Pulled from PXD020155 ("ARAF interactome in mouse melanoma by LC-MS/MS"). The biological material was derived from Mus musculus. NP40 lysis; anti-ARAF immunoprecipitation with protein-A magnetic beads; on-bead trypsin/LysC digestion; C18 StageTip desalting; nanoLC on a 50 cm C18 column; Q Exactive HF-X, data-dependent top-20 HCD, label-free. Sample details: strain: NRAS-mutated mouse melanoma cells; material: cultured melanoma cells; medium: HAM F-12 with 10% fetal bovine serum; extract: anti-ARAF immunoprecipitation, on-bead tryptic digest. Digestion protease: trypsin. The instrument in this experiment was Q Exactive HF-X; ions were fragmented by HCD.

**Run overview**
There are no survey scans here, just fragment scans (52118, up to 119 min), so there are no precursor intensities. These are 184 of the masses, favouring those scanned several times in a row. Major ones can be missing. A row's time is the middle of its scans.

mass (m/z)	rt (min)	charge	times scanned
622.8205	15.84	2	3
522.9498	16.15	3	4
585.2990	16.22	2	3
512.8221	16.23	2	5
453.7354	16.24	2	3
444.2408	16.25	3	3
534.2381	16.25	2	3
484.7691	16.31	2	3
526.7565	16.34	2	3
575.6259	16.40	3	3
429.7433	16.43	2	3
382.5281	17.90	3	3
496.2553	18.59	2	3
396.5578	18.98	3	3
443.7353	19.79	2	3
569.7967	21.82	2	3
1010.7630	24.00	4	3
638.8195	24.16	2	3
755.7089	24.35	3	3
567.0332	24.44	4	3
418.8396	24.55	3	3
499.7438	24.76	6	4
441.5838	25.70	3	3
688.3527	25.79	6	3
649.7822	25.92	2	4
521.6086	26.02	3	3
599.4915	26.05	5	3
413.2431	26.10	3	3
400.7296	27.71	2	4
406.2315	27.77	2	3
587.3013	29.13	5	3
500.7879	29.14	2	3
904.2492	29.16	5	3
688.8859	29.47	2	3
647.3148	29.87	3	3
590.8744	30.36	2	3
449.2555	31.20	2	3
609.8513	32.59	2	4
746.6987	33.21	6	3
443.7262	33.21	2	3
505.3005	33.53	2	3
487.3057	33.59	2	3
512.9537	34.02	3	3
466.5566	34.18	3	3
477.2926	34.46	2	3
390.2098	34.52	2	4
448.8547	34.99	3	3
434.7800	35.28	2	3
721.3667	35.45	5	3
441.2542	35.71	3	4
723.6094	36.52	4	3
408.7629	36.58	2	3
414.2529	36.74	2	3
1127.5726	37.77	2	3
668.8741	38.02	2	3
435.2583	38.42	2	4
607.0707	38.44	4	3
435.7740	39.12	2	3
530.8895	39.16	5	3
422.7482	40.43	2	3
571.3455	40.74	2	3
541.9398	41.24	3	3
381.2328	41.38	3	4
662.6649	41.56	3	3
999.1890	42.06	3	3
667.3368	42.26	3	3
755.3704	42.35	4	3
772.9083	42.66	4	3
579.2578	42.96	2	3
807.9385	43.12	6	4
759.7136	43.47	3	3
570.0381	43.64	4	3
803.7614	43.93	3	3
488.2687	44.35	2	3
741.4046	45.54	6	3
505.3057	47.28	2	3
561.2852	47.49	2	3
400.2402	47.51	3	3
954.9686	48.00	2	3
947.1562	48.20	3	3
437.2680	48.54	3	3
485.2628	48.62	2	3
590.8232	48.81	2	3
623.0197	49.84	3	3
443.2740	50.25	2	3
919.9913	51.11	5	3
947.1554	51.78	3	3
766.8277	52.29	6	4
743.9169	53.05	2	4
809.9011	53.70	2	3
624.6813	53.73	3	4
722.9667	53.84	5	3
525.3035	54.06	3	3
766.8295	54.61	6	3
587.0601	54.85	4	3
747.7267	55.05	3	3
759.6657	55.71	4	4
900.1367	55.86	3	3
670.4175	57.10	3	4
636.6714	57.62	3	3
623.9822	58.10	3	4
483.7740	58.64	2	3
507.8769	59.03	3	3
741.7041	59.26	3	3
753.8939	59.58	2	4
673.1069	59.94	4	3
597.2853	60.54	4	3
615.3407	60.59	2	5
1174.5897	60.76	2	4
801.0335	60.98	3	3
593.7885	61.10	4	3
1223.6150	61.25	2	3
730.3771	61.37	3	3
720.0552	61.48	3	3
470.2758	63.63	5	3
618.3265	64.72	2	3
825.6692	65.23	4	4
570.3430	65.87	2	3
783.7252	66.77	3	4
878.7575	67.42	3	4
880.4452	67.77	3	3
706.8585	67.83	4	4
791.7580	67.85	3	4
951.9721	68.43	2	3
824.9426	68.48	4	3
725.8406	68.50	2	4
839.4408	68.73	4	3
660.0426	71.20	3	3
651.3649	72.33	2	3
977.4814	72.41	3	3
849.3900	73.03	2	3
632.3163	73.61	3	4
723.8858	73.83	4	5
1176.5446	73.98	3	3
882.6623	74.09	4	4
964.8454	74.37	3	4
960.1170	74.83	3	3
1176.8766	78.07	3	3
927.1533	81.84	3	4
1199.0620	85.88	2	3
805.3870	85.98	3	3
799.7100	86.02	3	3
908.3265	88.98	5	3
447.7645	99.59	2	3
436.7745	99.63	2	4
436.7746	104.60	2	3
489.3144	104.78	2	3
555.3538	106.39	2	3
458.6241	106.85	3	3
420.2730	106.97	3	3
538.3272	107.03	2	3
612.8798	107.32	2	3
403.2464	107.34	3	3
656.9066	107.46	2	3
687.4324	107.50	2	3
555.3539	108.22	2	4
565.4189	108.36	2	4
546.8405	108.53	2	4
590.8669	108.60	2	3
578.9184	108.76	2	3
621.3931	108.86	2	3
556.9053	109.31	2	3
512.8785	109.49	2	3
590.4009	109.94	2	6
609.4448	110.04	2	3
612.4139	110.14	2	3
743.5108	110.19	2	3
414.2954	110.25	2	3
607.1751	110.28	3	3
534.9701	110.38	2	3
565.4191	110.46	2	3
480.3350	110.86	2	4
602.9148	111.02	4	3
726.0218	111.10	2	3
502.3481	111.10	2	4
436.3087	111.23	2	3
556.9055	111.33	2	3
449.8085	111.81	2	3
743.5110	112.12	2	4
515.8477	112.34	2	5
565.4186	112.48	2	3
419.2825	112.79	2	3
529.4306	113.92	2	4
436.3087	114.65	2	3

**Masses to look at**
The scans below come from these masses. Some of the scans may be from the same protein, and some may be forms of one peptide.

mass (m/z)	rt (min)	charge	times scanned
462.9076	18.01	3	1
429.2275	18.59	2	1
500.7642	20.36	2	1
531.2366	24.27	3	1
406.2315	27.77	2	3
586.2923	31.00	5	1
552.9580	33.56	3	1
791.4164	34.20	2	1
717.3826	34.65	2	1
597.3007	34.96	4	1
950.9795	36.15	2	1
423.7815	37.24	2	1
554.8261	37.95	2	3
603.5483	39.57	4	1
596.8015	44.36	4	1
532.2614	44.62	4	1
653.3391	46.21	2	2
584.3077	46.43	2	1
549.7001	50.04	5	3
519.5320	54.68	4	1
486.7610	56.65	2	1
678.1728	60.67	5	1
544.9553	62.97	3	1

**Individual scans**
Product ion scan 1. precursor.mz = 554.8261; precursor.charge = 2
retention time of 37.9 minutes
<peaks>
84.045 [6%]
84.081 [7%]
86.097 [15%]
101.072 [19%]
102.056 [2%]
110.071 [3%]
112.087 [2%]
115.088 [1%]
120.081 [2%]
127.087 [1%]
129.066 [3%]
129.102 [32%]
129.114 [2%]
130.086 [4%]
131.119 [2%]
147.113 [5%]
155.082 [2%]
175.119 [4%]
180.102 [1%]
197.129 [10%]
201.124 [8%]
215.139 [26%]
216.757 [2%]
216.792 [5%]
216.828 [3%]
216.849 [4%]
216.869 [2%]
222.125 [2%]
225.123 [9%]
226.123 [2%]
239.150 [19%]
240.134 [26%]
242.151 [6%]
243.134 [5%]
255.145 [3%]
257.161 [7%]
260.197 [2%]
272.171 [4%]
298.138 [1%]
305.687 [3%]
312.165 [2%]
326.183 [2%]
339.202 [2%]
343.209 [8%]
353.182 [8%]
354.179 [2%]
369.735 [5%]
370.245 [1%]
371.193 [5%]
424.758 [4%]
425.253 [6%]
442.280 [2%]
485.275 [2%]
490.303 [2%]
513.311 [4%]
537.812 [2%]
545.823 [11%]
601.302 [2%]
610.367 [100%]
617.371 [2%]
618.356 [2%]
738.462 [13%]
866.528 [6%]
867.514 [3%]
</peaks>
Possible peptides:
- EIQKPAVAPR, firm
Protein: Protein PRRC2A (Prrc2a, Q7TSC1)
Peak labels:
* 175.119 = y1
* 272.171 = y2
* 343.209 = y3
* 442.280 = y4
* 513.311 = y5
* 257.161 = y5^2
* 610.367 = y6
* 305.687 = y6^2
* 738.462 = y7
* 369.735 = y7^2
* 866.528 = y8
* 490.303 = y9^2
* 243.134 = b2
* 371.193 = b3
* 255.145 = y2-NH3
* 326.183 = y3-NH3
* 425.253 = y4-NH3
* 225.123 = b2-H2O
* 353.182 = b3-H2O
* 102.056 = a1
* 215.139 = a2
* 545.823 = precursor-H2O^2
* 242.151 = IQ internal
* 339.202 = PAVA internal
* 370.245 = IQK internal
* 84.045 = imm. E-H2O
* 84.081 = imm. K-NH3
* 86.097 = imm. L/I
* 101.072 = imm. Q
* 112.087 = imm. R-NH3
* 129.114 = imm. R

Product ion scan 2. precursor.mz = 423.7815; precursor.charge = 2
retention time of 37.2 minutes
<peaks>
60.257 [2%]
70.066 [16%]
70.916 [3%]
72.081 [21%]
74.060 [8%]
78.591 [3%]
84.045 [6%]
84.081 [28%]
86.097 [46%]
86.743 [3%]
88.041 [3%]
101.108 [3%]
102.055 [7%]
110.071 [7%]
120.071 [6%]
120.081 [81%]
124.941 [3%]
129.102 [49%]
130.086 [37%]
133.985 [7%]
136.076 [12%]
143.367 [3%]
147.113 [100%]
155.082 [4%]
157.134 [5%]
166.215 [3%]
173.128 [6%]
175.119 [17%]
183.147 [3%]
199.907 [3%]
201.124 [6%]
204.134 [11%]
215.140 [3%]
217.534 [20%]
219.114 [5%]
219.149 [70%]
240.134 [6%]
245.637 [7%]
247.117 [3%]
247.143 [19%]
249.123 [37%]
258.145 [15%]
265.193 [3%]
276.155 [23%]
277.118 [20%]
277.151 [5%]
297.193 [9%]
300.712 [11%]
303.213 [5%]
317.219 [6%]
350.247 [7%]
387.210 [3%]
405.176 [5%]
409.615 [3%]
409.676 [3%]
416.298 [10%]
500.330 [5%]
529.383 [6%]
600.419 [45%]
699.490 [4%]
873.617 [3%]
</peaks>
Possible peptides:
- FVALLKR, firm
Protein: Phosphofurin acidic cluster sorting protein 1 (Pacs1, Q8K212)
Peak labels:
* 175.119 = y1
* 303.213 = y2
* 416.298 = y3
* 529.383 = y4
* 265.193 = y4^2
* 600.419 = y5
* 300.712 = y5^2
* 699.490 = y6
* 350.247 = y6^2
* 247.143 = b2
* 219.149 = a2
* 72.081 = imm. V
* 84.081 = imm. K-NH3
* 86.097 = imm. L/I
* 101.108 = imm. K
* 120.081 = imm. F

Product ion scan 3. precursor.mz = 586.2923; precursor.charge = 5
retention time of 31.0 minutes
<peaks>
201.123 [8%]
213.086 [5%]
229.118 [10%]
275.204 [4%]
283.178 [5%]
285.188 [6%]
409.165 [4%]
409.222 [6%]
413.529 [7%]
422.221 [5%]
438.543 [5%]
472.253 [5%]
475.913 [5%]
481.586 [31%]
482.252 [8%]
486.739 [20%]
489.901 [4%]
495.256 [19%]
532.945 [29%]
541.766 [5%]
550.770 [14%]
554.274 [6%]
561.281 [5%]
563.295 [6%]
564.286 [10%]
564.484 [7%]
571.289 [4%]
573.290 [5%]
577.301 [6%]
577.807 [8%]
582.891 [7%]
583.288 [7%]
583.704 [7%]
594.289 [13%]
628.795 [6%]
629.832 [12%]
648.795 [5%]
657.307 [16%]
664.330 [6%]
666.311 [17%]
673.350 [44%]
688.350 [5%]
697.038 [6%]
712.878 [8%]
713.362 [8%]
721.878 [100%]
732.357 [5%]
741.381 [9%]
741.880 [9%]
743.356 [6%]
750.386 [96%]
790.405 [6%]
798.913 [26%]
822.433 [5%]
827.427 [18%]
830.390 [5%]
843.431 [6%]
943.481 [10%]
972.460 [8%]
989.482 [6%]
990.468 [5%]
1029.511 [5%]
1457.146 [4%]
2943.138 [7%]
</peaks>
Possible peptides:
- AAKERESAEQSSGPGPSLRPQNSTTWR, firm
Protein: Protein PRRC2A (Prrc2a, Q7TSC1)
Peak labels:
* 563.295 = y4
* 989.482 = y8
* 573.290 = y9^2
* 629.832 = y10^2
* 673.350 = y11^2
* 721.878 = y12^2
* 481.586 = y12^3
* 750.386 = y13^2
* 798.913 = y14^2
* 532.945 = y14^3
* 827.427 = y15^2
* 843.431 = b8
* 422.221 = b8^2
* 972.460 = b9
* 486.739 = b9^2
* 550.770 = b10^2
* 594.289 = b11^2
* 666.311 = b13^2
* 743.356 = b15^2
* 564.286 = y9-H2O^2
* 712.878 = y12-H2O^2
* 713.362 = y12-NH3^2
* 741.381 = y13-H2O^2
* 741.880 = y13-NH3^2
* 790.405 = y14-NH3^2
* 541.766 = b10-H2O^2
* 628.795 = b12-H2O^2
* 657.307 = b13-H2O^2
* 582.891 = precursor-NH3^5
* 201.123 = SL internal

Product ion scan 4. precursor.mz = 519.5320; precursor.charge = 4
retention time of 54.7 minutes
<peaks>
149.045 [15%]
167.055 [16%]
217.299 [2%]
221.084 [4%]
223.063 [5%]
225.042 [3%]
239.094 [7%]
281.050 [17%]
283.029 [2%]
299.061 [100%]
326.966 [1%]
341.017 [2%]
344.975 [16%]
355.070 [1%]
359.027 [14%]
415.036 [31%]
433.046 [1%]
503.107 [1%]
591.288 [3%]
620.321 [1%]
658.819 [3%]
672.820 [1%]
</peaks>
Possible peptides:
- GSLGKDTTSPMELAALEKVK, tentative
Protein: Phosphofurin acidic cluster sorting protein 1 (Pacs1, Q8K212), if the peptide is right
Peak labels: nothing assigned

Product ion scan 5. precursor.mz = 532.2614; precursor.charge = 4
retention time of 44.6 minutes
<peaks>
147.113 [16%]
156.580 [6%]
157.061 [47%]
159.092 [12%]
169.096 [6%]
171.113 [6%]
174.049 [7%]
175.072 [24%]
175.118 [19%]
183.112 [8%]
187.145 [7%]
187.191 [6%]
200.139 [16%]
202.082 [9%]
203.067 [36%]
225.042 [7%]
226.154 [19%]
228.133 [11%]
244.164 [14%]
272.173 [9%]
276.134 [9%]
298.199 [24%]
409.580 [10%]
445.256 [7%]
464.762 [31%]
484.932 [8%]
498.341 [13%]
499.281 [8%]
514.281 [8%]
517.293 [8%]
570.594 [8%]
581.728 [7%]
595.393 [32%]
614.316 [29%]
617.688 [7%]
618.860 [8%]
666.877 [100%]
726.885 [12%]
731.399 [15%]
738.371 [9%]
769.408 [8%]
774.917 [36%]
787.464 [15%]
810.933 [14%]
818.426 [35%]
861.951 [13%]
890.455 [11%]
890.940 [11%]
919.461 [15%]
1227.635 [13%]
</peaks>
Possible peptides:
- SDSGGSSSEPFERHAPPLLR, firm
Protein: Protein PRRC2A (Prrc2a, Q7TSC1)
Peak labels:
* 175.118 = y1
* 498.341 = y4
* 595.393 = y5
* 298.199 = y5^2
* 666.877 = y11^2
* 731.399 = y12^2
* 774.917 = y13^2
* 818.426 = y14^2
* 861.951 = y15^2
* 890.455 = y16^2
* 203.067 = b2
* 175.072 = a2
* 169.096 = AP internal
* 202.082 = SGG internal
* 738.371 = PFERHA internal

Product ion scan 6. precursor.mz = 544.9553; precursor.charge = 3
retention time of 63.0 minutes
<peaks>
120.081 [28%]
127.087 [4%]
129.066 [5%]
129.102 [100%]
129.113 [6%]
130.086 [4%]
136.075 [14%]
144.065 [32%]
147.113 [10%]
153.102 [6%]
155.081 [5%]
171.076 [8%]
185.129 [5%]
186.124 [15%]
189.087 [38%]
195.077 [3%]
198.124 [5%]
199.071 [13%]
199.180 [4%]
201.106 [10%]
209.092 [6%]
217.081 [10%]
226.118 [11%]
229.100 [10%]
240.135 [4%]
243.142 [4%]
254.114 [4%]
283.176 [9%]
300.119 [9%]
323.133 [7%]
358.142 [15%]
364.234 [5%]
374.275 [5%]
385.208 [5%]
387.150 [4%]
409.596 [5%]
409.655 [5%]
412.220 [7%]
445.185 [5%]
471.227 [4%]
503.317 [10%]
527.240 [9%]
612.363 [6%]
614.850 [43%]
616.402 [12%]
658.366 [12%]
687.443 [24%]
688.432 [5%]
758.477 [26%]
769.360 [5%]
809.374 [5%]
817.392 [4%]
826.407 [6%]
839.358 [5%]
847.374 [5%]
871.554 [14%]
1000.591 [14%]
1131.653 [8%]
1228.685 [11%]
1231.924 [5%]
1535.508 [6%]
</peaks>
Possible peptides:
- DTTSPMELAALEKVK, firm
Protein: Phosphofurin acidic cluster sorting protein 1 (Pacs1, Q8K212)
Peak labels:
* 147.113 = y1
* 374.275 = y3
* 503.317 = y4
* 616.402 = y5
* 687.443 = y6
* 758.477 = y7
* 871.554 = y8
* 1000.591 = y9
* 1131.653 = y10
* 1228.685 = y11
* 614.850 = y11^2
* 658.366 = y12^2
* 217.081 = b2
* 129.102 = y1-H2O
* 130.086 = y1-NH3
* 199.071 = b2-H2O
* 300.119 = b3-H2O
* 387.150 = b4-H2O
* 189.087 = a2
* 358.142 = PME internal
* 385.208 = ELAA internal
* 471.227 = PMEL internal

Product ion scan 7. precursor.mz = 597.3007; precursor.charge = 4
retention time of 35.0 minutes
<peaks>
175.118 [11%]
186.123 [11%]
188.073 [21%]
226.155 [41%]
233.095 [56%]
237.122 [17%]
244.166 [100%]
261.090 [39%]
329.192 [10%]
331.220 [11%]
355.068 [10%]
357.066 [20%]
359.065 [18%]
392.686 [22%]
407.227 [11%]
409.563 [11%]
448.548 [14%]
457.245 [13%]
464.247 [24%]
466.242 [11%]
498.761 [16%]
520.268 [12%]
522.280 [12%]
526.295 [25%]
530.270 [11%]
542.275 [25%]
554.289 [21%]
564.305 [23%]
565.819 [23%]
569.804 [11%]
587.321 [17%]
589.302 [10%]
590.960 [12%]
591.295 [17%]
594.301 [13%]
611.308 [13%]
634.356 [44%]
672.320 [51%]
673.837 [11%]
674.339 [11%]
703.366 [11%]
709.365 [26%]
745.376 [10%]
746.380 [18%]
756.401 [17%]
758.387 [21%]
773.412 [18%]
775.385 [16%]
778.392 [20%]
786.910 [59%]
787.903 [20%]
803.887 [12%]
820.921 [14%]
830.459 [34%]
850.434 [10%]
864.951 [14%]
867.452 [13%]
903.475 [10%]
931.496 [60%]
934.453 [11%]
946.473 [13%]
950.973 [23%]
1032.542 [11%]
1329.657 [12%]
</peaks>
Possible peptides:
- MEPKGDGVGSTRQPPSQGLGYPK, good
Protein: Protein PRRC2A (Prrc2a, Q7TSC1)
Peak labels:
* 244.166 = y2
* 407.227 = y3
* 464.247 = y4
* 634.356 = y6
* 522.280 = y10^2
* 758.387 = y14^2
* 786.910 = y15^2
* 864.951 = y17^2
* 950.973 = y19^2
* 709.365 = y21^3
* 261.090 = b2
* 672.320 = b13^2
* 448.548 = b13^3
* 226.155 = y2-H2O
* 745.376 = y7-NH3
* 778.392 = y15-NH3^2
* 803.887 = b16-H2O^2
* 233.095 = a2
* 186.123 = KG internal
* 554.289 = PKGDGV internal

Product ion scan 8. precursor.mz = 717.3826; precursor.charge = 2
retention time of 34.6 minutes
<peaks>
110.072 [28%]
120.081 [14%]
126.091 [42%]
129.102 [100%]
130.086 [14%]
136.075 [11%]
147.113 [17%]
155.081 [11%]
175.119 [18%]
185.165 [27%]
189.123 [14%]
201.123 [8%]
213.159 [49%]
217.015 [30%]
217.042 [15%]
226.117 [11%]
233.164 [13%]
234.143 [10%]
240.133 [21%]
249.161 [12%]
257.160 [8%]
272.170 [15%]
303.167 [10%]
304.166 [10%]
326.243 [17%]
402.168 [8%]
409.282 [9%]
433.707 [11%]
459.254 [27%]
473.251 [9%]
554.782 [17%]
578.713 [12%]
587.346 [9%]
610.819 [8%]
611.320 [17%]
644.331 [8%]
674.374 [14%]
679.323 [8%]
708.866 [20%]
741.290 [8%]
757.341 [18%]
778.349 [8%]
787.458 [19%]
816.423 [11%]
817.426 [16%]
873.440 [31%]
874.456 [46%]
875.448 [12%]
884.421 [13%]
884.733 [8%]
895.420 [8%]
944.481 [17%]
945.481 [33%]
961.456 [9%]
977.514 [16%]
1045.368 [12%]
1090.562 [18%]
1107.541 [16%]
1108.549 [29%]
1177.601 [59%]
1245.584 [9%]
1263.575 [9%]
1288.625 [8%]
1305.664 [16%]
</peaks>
Possible peptides:
- KQSSSEISLAVER, firm
Protein: Protein PRRC2A (Prrc2a, Q7TSC1)
Peak labels:
* 175.119 = y1
* 304.166 = y2
* 587.346 = y5
* 674.374 = y6
* 787.458 = y7
* 1090.562 = y10
* 1177.601 = y11
* 1305.664 = y12
* 257.160 = b2
* 1288.625 = y12-NH3
* 644.331 = y12-H2O^2
* 240.133 = b2-NH3
* 708.866 = precursor-NH3^2

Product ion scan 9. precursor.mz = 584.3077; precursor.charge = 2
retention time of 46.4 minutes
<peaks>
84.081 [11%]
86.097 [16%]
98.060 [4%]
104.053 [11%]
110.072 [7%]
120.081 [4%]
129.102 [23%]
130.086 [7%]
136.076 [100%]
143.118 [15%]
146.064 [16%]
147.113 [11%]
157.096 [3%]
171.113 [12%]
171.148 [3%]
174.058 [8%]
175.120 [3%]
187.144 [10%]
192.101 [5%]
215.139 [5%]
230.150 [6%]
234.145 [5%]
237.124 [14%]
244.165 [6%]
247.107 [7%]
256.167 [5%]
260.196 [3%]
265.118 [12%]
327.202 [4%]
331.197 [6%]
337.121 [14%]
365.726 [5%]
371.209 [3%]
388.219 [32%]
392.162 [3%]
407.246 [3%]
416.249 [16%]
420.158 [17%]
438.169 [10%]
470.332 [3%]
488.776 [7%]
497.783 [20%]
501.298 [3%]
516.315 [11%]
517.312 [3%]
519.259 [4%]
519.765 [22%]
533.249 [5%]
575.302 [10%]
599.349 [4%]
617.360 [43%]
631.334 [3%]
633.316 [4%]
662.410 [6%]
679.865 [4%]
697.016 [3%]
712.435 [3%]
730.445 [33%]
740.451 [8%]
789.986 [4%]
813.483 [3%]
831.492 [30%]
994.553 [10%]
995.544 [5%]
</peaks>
Possible peptides:
- [+42.0106]-MYTITKGPSK, firm
Protein: MAPK regulated corepressor interacting protein 2 (Mcrip2, Q9CQB2)
Peak labels:
* 147.113 = y1
* 234.145 = y2
* 331.197 = y3
* 388.219 = y4
* 516.315 = y5
* 617.360 = y6
* 730.445 = y7
* 365.726 = y7^2
* 831.492 = y8
* 416.249 = y8^2
* 994.553 = y9
* 497.783 = y9^2
* 174.058 = b1
* 337.121 = b2
* 438.169 = b3
* 129.102 = y1-H2O
* 130.086 = y1-NH3
* 599.349 = y6-H2O
* 712.435 = y7-H2O
* 813.483 = y8-H2O
* 407.246 = y8-H2O^2
* 488.776 = y9-H2O^2
* 420.158 = b3-H2O
* 146.064 = a1
* 575.302 = precursor-H2O^2
* 187.144 = TI-CO internal
* 215.139 = TI internal
* 230.150 = TK internal
* 237.124 = YT-CO internal
* 247.107 = YT-H2O internal
* 265.118 = YT internal
* 84.081 = imm. K-NH3
* 86.097 = imm. L/I
* 104.053 = imm. M
* 136.076 = imm. Y

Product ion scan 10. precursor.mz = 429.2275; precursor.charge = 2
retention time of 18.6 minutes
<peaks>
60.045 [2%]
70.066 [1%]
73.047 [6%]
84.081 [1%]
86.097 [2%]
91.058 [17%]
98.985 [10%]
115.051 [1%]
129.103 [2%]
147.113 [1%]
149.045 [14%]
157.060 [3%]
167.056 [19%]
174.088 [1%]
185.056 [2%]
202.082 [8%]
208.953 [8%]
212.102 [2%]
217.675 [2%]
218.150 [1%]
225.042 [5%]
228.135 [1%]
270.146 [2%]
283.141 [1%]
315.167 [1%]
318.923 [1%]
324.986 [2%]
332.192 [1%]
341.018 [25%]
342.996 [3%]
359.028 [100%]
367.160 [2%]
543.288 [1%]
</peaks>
Possible peptides:
- SNLNPNAK, good
Protein: Polyadenylate-binding protein-interacting protein 2 (Paip2, Q9D6V8)
Peak labels:
* 147.113 = y1
* 218.150 = y2
* 332.192 = y3
* 543.288 = y5
* 202.082 = b2
* 315.167 = b3
* 129.103 = y1-H2O
* 185.056 = b2-NH3
* 60.045 = a1
* 174.088 = a2
* 70.066 = imm. P
* 84.081 = imm. K-NH3
* 86.097 = imm. L/I

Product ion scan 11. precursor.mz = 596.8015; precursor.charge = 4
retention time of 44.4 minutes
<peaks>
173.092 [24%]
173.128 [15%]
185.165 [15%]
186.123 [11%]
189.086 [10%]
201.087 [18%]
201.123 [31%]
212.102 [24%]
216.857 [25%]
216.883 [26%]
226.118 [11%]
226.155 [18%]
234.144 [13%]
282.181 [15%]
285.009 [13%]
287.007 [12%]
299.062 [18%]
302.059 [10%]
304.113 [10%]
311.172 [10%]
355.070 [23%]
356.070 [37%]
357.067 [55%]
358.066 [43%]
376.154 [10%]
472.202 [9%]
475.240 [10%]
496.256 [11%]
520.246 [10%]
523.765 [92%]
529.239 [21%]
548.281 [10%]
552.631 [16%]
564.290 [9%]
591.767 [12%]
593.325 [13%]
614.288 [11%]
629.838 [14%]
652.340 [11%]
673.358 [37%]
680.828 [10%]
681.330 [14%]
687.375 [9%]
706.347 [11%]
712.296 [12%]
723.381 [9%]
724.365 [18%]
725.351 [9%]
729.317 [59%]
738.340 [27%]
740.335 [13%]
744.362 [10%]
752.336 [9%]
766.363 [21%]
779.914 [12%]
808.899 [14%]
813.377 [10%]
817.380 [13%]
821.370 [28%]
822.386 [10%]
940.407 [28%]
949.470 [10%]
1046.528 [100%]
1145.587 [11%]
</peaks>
Possible peptides:
- AENKGNDPNVSLVPKDGTGWASK, firm
Protein: Protein PRRC2A (Prrc2a, Q7TSC1)
Peak labels:
* 234.144 = y2
* 548.281 = y5
* 706.347 = y7
* 821.370 = y8
* 949.470 = y9
* 475.240 = y9^2
* 1046.528 = y10
* 523.765 = y10^2
* 1145.587 = y11
* 629.838 = y12^2
* 673.358 = y13^2
* 779.914 = y15^2
* 552.631 = y16^3
* 201.087 = b2
* 614.288 = b6
* 729.317 = b7
* 940.407 = b9
* 520.246 = b10^2
* 564.290 = y11-H2O^2
* 712.296 = b7-NH3
* 173.092 = a2
* 173.128 = SL-CO internal
* 186.123 = KG internal
* 201.123 = SL internal
* 212.102 = PN internal
* 226.155 = PK internal
* 311.172 = PNV internal

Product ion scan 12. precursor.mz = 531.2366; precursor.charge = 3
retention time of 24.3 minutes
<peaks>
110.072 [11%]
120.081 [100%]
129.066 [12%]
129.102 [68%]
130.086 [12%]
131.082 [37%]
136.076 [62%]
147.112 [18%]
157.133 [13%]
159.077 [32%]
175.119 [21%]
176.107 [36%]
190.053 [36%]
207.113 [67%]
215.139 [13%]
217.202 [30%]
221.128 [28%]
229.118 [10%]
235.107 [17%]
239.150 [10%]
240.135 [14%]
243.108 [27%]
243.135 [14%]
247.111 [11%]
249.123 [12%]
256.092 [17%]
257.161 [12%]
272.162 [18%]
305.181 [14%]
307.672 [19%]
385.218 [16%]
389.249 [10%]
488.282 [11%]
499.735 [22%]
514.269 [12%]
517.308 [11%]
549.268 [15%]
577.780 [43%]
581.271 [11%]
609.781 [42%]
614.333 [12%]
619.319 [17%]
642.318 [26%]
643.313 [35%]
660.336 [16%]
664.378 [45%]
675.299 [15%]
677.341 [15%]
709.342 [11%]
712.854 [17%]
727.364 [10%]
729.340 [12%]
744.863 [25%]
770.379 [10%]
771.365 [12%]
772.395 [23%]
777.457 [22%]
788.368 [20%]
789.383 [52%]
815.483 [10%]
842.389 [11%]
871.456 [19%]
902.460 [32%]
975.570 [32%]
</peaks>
Possible peptides:
- AGNMGVGM[+15.9949]EDGERPR, good
Protein: Protein PRRC2A (Prrc2a, Q7TSC1)
Peak labels:
* 175.119 = y1
* 614.333 = y5
* 307.672 = y5^2
* 581.271 = y10^2
* 609.781 = y11^2
* 675.299 = y12^2
* 129.066 = b2
* 243.108 = b3
* 549.268 = y10-CH4SO^2
* 577.780 = y11-CH4SO^2
Further peaks fit a co-eluting peptide: AYQKQPTIFQNKK, charge 3, m/z 531.96; its peaks: y1 147.112, b2 235.107, y3 389.249, y4 517.308, b5 619.319, y5 664.378, y6 777.457

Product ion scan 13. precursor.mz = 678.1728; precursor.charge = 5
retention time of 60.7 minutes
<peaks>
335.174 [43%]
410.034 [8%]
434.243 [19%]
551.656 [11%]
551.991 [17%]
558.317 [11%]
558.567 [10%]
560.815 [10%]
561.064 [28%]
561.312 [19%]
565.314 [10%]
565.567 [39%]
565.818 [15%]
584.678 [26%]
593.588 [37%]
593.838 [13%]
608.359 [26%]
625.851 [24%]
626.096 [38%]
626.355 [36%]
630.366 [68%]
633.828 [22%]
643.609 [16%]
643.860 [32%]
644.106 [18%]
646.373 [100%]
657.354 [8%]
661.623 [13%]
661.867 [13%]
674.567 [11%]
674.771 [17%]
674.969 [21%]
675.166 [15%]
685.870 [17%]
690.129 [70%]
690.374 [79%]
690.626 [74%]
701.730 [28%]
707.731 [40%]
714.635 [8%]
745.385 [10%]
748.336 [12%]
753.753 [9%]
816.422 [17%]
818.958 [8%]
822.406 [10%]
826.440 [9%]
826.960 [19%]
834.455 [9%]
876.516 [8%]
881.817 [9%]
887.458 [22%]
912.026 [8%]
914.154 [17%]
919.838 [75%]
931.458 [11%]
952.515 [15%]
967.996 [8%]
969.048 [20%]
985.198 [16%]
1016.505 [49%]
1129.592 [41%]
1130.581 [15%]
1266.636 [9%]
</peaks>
Possible peptides: unassigned

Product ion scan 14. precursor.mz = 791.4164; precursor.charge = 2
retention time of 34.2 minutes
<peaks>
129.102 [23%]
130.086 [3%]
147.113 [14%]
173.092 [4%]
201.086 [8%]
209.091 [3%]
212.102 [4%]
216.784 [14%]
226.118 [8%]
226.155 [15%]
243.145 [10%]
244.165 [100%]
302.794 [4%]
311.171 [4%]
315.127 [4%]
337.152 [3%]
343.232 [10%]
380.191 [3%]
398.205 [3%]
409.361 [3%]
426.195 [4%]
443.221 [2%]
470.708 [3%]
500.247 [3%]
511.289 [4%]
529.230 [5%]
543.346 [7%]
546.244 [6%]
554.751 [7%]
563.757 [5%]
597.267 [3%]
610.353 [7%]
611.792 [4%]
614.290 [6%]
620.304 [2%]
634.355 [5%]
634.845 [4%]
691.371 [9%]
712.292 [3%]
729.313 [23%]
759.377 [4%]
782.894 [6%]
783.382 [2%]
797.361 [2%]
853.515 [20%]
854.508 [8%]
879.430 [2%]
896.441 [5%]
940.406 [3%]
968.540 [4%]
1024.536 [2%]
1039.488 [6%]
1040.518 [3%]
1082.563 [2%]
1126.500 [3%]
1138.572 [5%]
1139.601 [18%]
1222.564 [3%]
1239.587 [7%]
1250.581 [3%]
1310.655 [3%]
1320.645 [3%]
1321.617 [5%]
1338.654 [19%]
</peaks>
Compared with scan 11, this peptide measures about 802.36 Da lighter. Shared peaks include scan 11's b2, b6, b7 and b9. Moved by the same mass: scan 11's y9 to 147.113 (y1 here), y10 to 244.165 (y2 here), y11 to 343.232 (y3 here).
Possible peptides:
- AENKGNDPNVSLVPK, firm
Protein: Protein PRRC2A (Prrc2a, Q7TSC1)
Peak labels:
* 147.113 = y1
* 244.165 = y2
* 343.232 = y3
* 543.346 = y5
* 853.515 = y8
* 968.540 = y9
* 1082.563 = y10
* 1139.601 = y11
* 634.355 = y12^2
* 691.371 = y13^2
* 201.086 = b2
* 315.127 = b3
* 443.221 = b4
* 500.247 = b5
* 614.290 = b6
* 729.313 = b7
* 940.406 = b9
* 470.708 = b9^2
* 1039.488 = b10
* 1126.500 = b11
* 563.757 = b11^2
* 1239.587 = b12
* 620.304 = b12^2
* 1338.654 = b13
* 129.102 = y1-H2O
* 130.086 = y1-NH3
* 226.155 = y2-H2O
* 426.195 = b4-NH3
* 597.267 = b6-NH3
* 712.292 = b7-NH3
* 554.751 = b11-H2O^2
* 1222.564 = b12-NH3
* 611.792 = b12-NH3^2
* 1320.645 = b13-H2O
* 1321.617 = b13-NH3
* 173.092 = a2
* 782.894 = precursor-NH3^2
* 212.102 = PN internal
* 243.145 = NK internal
* 311.171 = PNV internal
* 511.289 = PNVSL internal
* 610.353 = PNVSLV internal

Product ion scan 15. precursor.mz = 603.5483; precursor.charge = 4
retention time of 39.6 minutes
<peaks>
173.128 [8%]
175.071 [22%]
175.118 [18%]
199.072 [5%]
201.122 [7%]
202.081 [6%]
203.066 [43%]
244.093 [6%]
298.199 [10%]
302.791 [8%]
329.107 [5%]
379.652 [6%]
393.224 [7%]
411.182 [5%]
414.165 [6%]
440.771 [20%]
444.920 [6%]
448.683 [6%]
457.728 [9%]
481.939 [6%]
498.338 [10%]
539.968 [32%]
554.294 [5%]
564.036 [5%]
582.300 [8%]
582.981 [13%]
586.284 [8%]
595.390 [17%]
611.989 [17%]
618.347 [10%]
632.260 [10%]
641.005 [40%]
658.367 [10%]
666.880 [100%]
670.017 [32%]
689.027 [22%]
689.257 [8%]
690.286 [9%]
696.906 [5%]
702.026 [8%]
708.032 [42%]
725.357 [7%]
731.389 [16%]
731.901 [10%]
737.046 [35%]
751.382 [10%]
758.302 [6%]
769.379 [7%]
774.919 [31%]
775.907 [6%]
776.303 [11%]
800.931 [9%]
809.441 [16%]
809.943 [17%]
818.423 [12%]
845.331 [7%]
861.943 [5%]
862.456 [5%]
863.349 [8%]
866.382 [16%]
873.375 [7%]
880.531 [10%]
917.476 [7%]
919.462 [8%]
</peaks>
Relative to scan 5, this peptide measures about 285.15 Da heavier. Recurring here: scan 5's y4, y5, y5^2, y11^2, y12^2, y13^2, y14^2 and y15^2.
Possible peptides:
- ERSDSGGSSSEPFERHAPPLLR, firm
Protein: Protein PRRC2A (Prrc2a, Q7TSC1)
Peak labels:
* 175.118 = y1
* 498.338 = y4
* 595.390 = y5
* 298.199 = y5^2
* 618.347 = y10^2
* 666.880 = y11^2
* 444.920 = y11^3
* 731.389 = y12^2
* 774.919 = y13^2
* 818.423 = y14^2
* 861.943 = y15^2
* 632.260 = b6
* 776.303 = b8
* 863.349 = b9
* 873.375 = b16^2
* 658.367 = y11-NH3^2
* 809.441 = y14-H2O^2
* 758.302 = b8-H2O
* 379.652 = b8-H2O^2
* 845.331 = b9-H2O
* 202.081 = SGG internal
* 809.943 = y14-H2O^2 isotope

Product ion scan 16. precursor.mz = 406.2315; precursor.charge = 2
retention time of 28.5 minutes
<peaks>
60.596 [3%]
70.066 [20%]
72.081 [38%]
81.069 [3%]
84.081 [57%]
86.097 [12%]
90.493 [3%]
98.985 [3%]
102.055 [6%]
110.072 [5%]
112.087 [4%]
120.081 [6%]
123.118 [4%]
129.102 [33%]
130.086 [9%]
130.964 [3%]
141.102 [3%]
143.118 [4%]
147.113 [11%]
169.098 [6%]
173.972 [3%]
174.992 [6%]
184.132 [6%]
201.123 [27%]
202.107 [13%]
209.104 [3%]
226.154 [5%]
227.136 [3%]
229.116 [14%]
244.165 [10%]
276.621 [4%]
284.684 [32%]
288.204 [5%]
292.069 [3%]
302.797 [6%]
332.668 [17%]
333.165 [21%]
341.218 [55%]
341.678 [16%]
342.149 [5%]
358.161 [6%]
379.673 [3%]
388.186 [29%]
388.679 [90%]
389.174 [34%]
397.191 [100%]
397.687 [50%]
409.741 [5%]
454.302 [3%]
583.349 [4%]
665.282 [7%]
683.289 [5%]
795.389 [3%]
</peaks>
Possible peptides:
- VEELPPK, firm
Protein: Protein PRRC2A (Prrc2a, Q7TSC1) (or a close relative)
Peak labels:
* 147.113 = y1
* 244.165 = y2
* 341.218 = y3
* 454.302 = y4
* 583.349 = y5
* 229.116 = b2
* 358.161 = b3
* 129.102 = y1-H2O
* 130.086 = y1-NH3
* 226.154 = y2-H2O
* 227.136 = y2-NH3
* 201.123 = a2
* 70.066 = imm. P
* 72.081 = imm. V
* 84.081 = imm. K-NH3
* 86.097 = imm. L/I
* 102.055 = imm. E

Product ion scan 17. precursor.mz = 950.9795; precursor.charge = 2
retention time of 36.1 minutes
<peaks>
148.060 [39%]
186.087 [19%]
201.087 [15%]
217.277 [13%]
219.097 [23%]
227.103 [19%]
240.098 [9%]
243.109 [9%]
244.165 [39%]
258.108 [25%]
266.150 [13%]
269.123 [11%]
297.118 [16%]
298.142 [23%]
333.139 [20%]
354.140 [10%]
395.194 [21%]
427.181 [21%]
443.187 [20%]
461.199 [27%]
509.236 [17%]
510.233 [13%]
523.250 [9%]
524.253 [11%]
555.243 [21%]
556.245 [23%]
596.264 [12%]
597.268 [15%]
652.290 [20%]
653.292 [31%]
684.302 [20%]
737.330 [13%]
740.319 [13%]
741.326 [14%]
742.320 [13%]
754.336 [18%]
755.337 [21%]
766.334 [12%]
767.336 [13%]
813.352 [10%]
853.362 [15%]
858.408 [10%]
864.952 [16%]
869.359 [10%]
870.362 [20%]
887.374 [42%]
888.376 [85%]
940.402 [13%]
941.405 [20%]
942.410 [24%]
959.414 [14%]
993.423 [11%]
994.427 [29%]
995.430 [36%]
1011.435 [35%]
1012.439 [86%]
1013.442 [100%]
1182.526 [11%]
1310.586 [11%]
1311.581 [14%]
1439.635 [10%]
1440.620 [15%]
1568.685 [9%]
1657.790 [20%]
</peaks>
Possible peptides:
- GDGVGSTRQPPSQGLGYPK, tentative
Protein: Protein PRRC2A (Prrc2a, Q7TSC1), if the peptide is right
Peak labels:
* 244.165 = y2
* 864.952 = y17^2
* 858.408 = b9
* 1657.790 = b17
* 556.245 = b7-H2O
Further peaks fit a co-eluting peptide: AADPPAENSSAPEAEQGGAE, charge 2, m/z 949.41; its peaks: y1 148.060, y2 219.097, b3 258.108, y4 333.139, y5 461.199, b6 523.250, b7 652.290, b8 766.334, y9 887.374, b10 940.402, b11 1011.435

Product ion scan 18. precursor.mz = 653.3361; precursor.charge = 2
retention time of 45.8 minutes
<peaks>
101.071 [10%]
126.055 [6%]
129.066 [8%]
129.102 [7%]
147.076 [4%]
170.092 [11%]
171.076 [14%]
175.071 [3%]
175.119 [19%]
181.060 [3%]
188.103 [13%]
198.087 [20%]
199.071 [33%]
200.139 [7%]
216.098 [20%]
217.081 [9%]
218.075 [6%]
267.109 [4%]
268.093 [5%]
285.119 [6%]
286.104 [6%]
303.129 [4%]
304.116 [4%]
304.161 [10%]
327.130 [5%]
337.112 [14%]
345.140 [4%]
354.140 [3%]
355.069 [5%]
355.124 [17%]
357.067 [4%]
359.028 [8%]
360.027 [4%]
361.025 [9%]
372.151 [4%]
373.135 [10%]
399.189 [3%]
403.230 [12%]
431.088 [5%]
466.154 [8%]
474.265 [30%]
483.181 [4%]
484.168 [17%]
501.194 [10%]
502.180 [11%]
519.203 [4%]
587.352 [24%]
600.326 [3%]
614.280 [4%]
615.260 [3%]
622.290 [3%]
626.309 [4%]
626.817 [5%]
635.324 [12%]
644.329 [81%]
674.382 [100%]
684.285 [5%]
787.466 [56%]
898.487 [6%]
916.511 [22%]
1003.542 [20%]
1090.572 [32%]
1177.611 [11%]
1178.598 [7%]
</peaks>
Relative to scan 8, the neutral mass is about 128.09 Da lighter. Shared peaks include scan 8's y1, y2, y5, y6, y7, y10 and y11.
Possible peptides:
- QSSSEISLAVER, firm
Protein: Protein PRRC2A (Prrc2a, Q7TSC1)
Peak labels:
* 175.119 = y1
* 304.161 = y2
* 403.230 = y3
* 474.265 = y4
* 587.352 = y5
* 674.382 = y6
* 787.466 = y7
* 916.511 = y8
* 1003.542 = y9
* 1090.572 = y10
* 1177.611 = y11
* 216.098 = b2
* 303.129 = b3
* 519.203 = b5
* 898.487 = y8-H2O
* 198.087 = b2-H2O
* 199.071 = b2-NH3
* 285.119 = b3-H2O
* 286.104 = b3-NH3
* 372.151 = b4-H2O
* 373.135 = b4-NH3
* 501.194 = b5-H2O
* 502.180 = b5-NH3
* 614.280 = b6-H2O
* 615.260 = b6-NH3
* 101.071 = a1
* 188.103 = a2
* 644.329 = precursor-H2O^2
* 147.076 = SS-CO internal
* 175.071 = SS internal
* 217.081 = SE internal
* 304.116 = SSE internal

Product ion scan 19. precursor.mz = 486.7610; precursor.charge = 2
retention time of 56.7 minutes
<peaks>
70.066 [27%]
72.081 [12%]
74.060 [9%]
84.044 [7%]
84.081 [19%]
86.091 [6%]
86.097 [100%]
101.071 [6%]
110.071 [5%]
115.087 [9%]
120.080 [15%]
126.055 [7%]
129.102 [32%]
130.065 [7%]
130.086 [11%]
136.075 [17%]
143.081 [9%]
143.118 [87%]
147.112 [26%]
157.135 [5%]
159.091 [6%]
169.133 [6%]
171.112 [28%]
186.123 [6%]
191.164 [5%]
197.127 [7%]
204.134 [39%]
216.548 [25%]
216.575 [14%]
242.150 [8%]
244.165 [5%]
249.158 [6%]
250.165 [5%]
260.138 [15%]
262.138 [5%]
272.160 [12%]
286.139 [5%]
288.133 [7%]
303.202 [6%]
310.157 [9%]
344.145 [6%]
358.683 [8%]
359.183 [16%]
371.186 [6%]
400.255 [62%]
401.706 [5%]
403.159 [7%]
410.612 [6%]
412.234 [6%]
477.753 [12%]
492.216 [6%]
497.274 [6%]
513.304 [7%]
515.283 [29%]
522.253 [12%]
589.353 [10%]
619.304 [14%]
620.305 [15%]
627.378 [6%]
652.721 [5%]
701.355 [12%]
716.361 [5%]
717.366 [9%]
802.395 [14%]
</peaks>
Possible peptides:
- GLTWDPVGK, firm
Protein: Protein HIRA (Hira, Q61666)
Peak labels:
* 147.112 = y1
* 204.134 = y2
* 303.202 = y3
* 400.255 = y4
* 515.283 = y5
* 701.355 = y6
* 401.706 = y7^2
* 171.112 = b2
* 272.160 = b3
* 129.102 = y1-H2O
* 130.086 = y1-NH3
* 186.123 = y2-H2O
* 497.274 = y5-H2O
* 143.118 = a2
* 244.165 = a3
* 477.753 = precursor-H2O^2
* 169.133 = PV-CO internal
* 197.127 = PV internal
* 260.138 = TW-CO internal
* 288.133 = TW internal
* 403.159 = TWD internal
* 70.066 = imm. P
* 72.081 = imm. V
* 74.060 = imm. T
* 84.081 = imm. K-NH3
* 86.097 = imm. L/I
* 159.091 = imm. W

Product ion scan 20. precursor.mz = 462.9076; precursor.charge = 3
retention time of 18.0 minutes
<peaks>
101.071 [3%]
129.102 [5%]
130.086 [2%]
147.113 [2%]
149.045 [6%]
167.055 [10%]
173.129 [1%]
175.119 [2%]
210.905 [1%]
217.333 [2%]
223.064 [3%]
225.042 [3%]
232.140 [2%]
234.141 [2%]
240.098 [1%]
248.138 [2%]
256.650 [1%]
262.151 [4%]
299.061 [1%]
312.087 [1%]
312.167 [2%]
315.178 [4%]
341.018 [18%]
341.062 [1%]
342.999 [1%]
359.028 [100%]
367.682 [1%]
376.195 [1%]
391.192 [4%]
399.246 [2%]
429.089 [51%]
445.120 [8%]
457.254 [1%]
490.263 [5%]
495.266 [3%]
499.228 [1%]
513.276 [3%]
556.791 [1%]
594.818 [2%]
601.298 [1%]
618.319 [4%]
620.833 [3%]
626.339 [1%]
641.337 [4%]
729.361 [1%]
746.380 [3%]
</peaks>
Possible peptides:
- RTGPTQQQVESR, firm
Protein: MAPK regulated corepressor interacting protein 2 (Mcrip2, Q9CQB2)
Peak labels:
* 175.119 = y1
* 262.151 = y2
* 391.192 = y3
* 490.263 = y4
* 618.319 = y5
* 746.380 = y6
* 315.178 = b3
* 513.276 = b5
* 641.337 = b6
* 601.298 = y5-NH3
* 495.266 = b5-H2O
* 248.138 = b5-H2O^2
* 312.167 = b6-H2O^2
* 376.195 = b7-H2O^2
* 101.071 = imm. Q

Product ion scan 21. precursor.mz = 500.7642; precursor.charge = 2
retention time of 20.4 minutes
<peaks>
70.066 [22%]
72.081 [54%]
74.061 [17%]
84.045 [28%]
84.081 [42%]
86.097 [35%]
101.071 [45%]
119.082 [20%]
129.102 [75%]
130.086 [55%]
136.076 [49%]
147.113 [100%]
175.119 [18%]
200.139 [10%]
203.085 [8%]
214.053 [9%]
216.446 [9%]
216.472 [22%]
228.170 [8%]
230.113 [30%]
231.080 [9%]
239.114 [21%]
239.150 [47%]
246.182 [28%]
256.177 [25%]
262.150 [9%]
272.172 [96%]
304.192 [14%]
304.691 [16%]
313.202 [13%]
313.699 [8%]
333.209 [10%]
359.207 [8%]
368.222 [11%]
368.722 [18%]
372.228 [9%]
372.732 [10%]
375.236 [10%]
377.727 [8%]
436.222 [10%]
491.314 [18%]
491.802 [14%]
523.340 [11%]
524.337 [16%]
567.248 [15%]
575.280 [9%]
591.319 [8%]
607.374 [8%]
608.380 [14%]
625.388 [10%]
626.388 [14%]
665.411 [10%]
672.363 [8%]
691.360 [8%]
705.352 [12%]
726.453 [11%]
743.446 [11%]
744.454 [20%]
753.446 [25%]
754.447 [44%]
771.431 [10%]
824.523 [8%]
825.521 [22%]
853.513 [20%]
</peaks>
Possible peptides: no reliable match

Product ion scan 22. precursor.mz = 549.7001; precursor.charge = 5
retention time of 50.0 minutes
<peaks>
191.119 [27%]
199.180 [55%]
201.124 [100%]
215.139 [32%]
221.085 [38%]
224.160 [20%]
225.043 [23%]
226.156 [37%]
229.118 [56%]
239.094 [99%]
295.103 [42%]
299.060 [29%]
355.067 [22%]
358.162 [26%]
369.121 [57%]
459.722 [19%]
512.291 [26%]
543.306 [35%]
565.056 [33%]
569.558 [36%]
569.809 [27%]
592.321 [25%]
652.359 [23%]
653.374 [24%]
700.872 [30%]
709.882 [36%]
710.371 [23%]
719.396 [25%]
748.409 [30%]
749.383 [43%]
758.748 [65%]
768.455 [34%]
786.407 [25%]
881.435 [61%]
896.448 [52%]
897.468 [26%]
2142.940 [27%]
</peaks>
Possible peptides:
- VEELPPKSLEQGDETPKVPKPDALK, good
Protein: Protein PRRC2A (Prrc2a, Q7TSC1)
Peak labels:
* 543.306 = y5
* 768.455 = y7
* 719.396 = y13^2
* 758.748 = y21^3
* 229.118 = b2
* 358.162 = b3
* 653.374 = y12-NH3^2
* 201.124 = a2
* 652.359 = PPKSLE internal

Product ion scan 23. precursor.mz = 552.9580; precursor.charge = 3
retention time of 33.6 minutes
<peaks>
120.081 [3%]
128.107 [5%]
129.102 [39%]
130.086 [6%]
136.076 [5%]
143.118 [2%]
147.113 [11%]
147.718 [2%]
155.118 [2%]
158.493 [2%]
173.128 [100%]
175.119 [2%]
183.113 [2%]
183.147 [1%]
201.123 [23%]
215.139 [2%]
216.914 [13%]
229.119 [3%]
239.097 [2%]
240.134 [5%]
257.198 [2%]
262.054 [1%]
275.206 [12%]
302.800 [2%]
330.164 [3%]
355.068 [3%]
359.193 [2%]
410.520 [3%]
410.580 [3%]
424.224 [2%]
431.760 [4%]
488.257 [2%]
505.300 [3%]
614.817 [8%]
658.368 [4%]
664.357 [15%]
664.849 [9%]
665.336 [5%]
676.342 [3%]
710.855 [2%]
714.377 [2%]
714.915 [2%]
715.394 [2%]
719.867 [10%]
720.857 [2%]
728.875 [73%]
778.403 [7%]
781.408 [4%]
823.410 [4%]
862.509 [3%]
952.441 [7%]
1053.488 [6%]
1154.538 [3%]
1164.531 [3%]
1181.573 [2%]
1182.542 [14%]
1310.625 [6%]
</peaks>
Possible peptides:
- TVEVGRAYFETEKK, firm
Protein: Eukaryotic peptide chain release factor GTP-binding subunit ERF3A (Gspt1, Q8R050) (or a close relative)
Peak labels:
* 147.113 = y1
* 275.206 = y2
* 505.300 = y4
* 781.408 = y6
* 614.817 = y10^2
* 664.357 = y11^2
* 728.875 = y12^2
* 778.403 = y13^2
* 201.123 = b2
* 330.164 = b3
* 129.102 = y1-H2O
* 130.086 = y1-NH3
* 257.198 = y2-H2O
* 719.867 = y12-H2O^2
* 183.113 = b2-H2O
* 173.128 = a2
* 229.119 = VE internal
* 359.193 = TEK internal
* 120.081 = imm. F
* 136.076 = imm. Y

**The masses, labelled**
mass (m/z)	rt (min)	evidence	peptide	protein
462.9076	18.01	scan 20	RTGPTQQQVESR	Mcrip2
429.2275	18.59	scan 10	SNLNPNAK	Paip2
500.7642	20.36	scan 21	unassigned	-
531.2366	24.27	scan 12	AGNMGVGM[+15.9949]EDGERPR	Prrc2a
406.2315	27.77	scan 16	VEELPPK	Prrc2a (or a close relative)
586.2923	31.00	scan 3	AAKERESAEQSSGPGPSLRPQNSTTWR	Prrc2a
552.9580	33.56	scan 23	TVEVGRAYFETEKK	Gspt1 (or a close relative)
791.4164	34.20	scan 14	AENKGNDPNVSLVPK	Prrc2a
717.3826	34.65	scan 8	KQSSSEISLAVER	Prrc2a
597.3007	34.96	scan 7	MEPKGDGVGSTRQPPSQGLGYPK	Prrc2a
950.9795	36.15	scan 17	GDGVGSTRQPPSQGLGYPK (uncertain)	Prrc2a, if the peptide is right
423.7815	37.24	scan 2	FVALLKR	Pacs1
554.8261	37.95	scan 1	EIQKPAVAPR	Prrc2a
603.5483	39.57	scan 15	ERSDSGGSSSEPFERHAPPLLR	Prrc2a
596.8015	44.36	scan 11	AENKGNDPNVSLVPKDGTGWASK	Prrc2a
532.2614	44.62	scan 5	SDSGGSSSEPFERHAPPLLR	Prrc2a
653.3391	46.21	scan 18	QSSSEISLAVER	Prrc2a
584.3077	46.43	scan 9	[+42.0106]-MYTITKGPSK	Mcrip2
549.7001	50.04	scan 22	VEELPPKSLEQGDETPKVPKPDALK	Prrc2a
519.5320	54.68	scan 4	GSLGKDTTSPMELAALEKVK (uncertain)	Pacs1, if the peptide is right
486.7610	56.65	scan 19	GLTWDPVGK	Hira
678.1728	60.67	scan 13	unassigned	-
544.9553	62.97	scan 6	DTTSPMELAALEKVK	Pacs1

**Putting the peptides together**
- Scans 1, 3, 5, 7, 8, 11, 12, 14, 15, 16, 18 and 22: 12 peptides of Protein PRRC2A (Prrc2a, Q7TSC1). These scans cover residues 32-41, 67-89, 182-208, 452-464, 615-637, 757-778, 960-984 and 1222-1236 of its 2158 residues. 1 of the peptides could also come from a close relative. Scan 17 may belong here too.
- Scans 2 and 6: 2 peptides of Phosphofurin acidic cluster sorting protein 1 (Pacs1, Q8K212). These scans cover residues 332-338 and 425-439 of its 961 residues. Scan 4 may belong here too.
- Scans 9 and 20: 2 peptides of MAPK regulated corepressor interacting protein 2 (Mcrip2, Q9CQB2). These scans cover residues 1-10 and 16-27 of its 160 residues.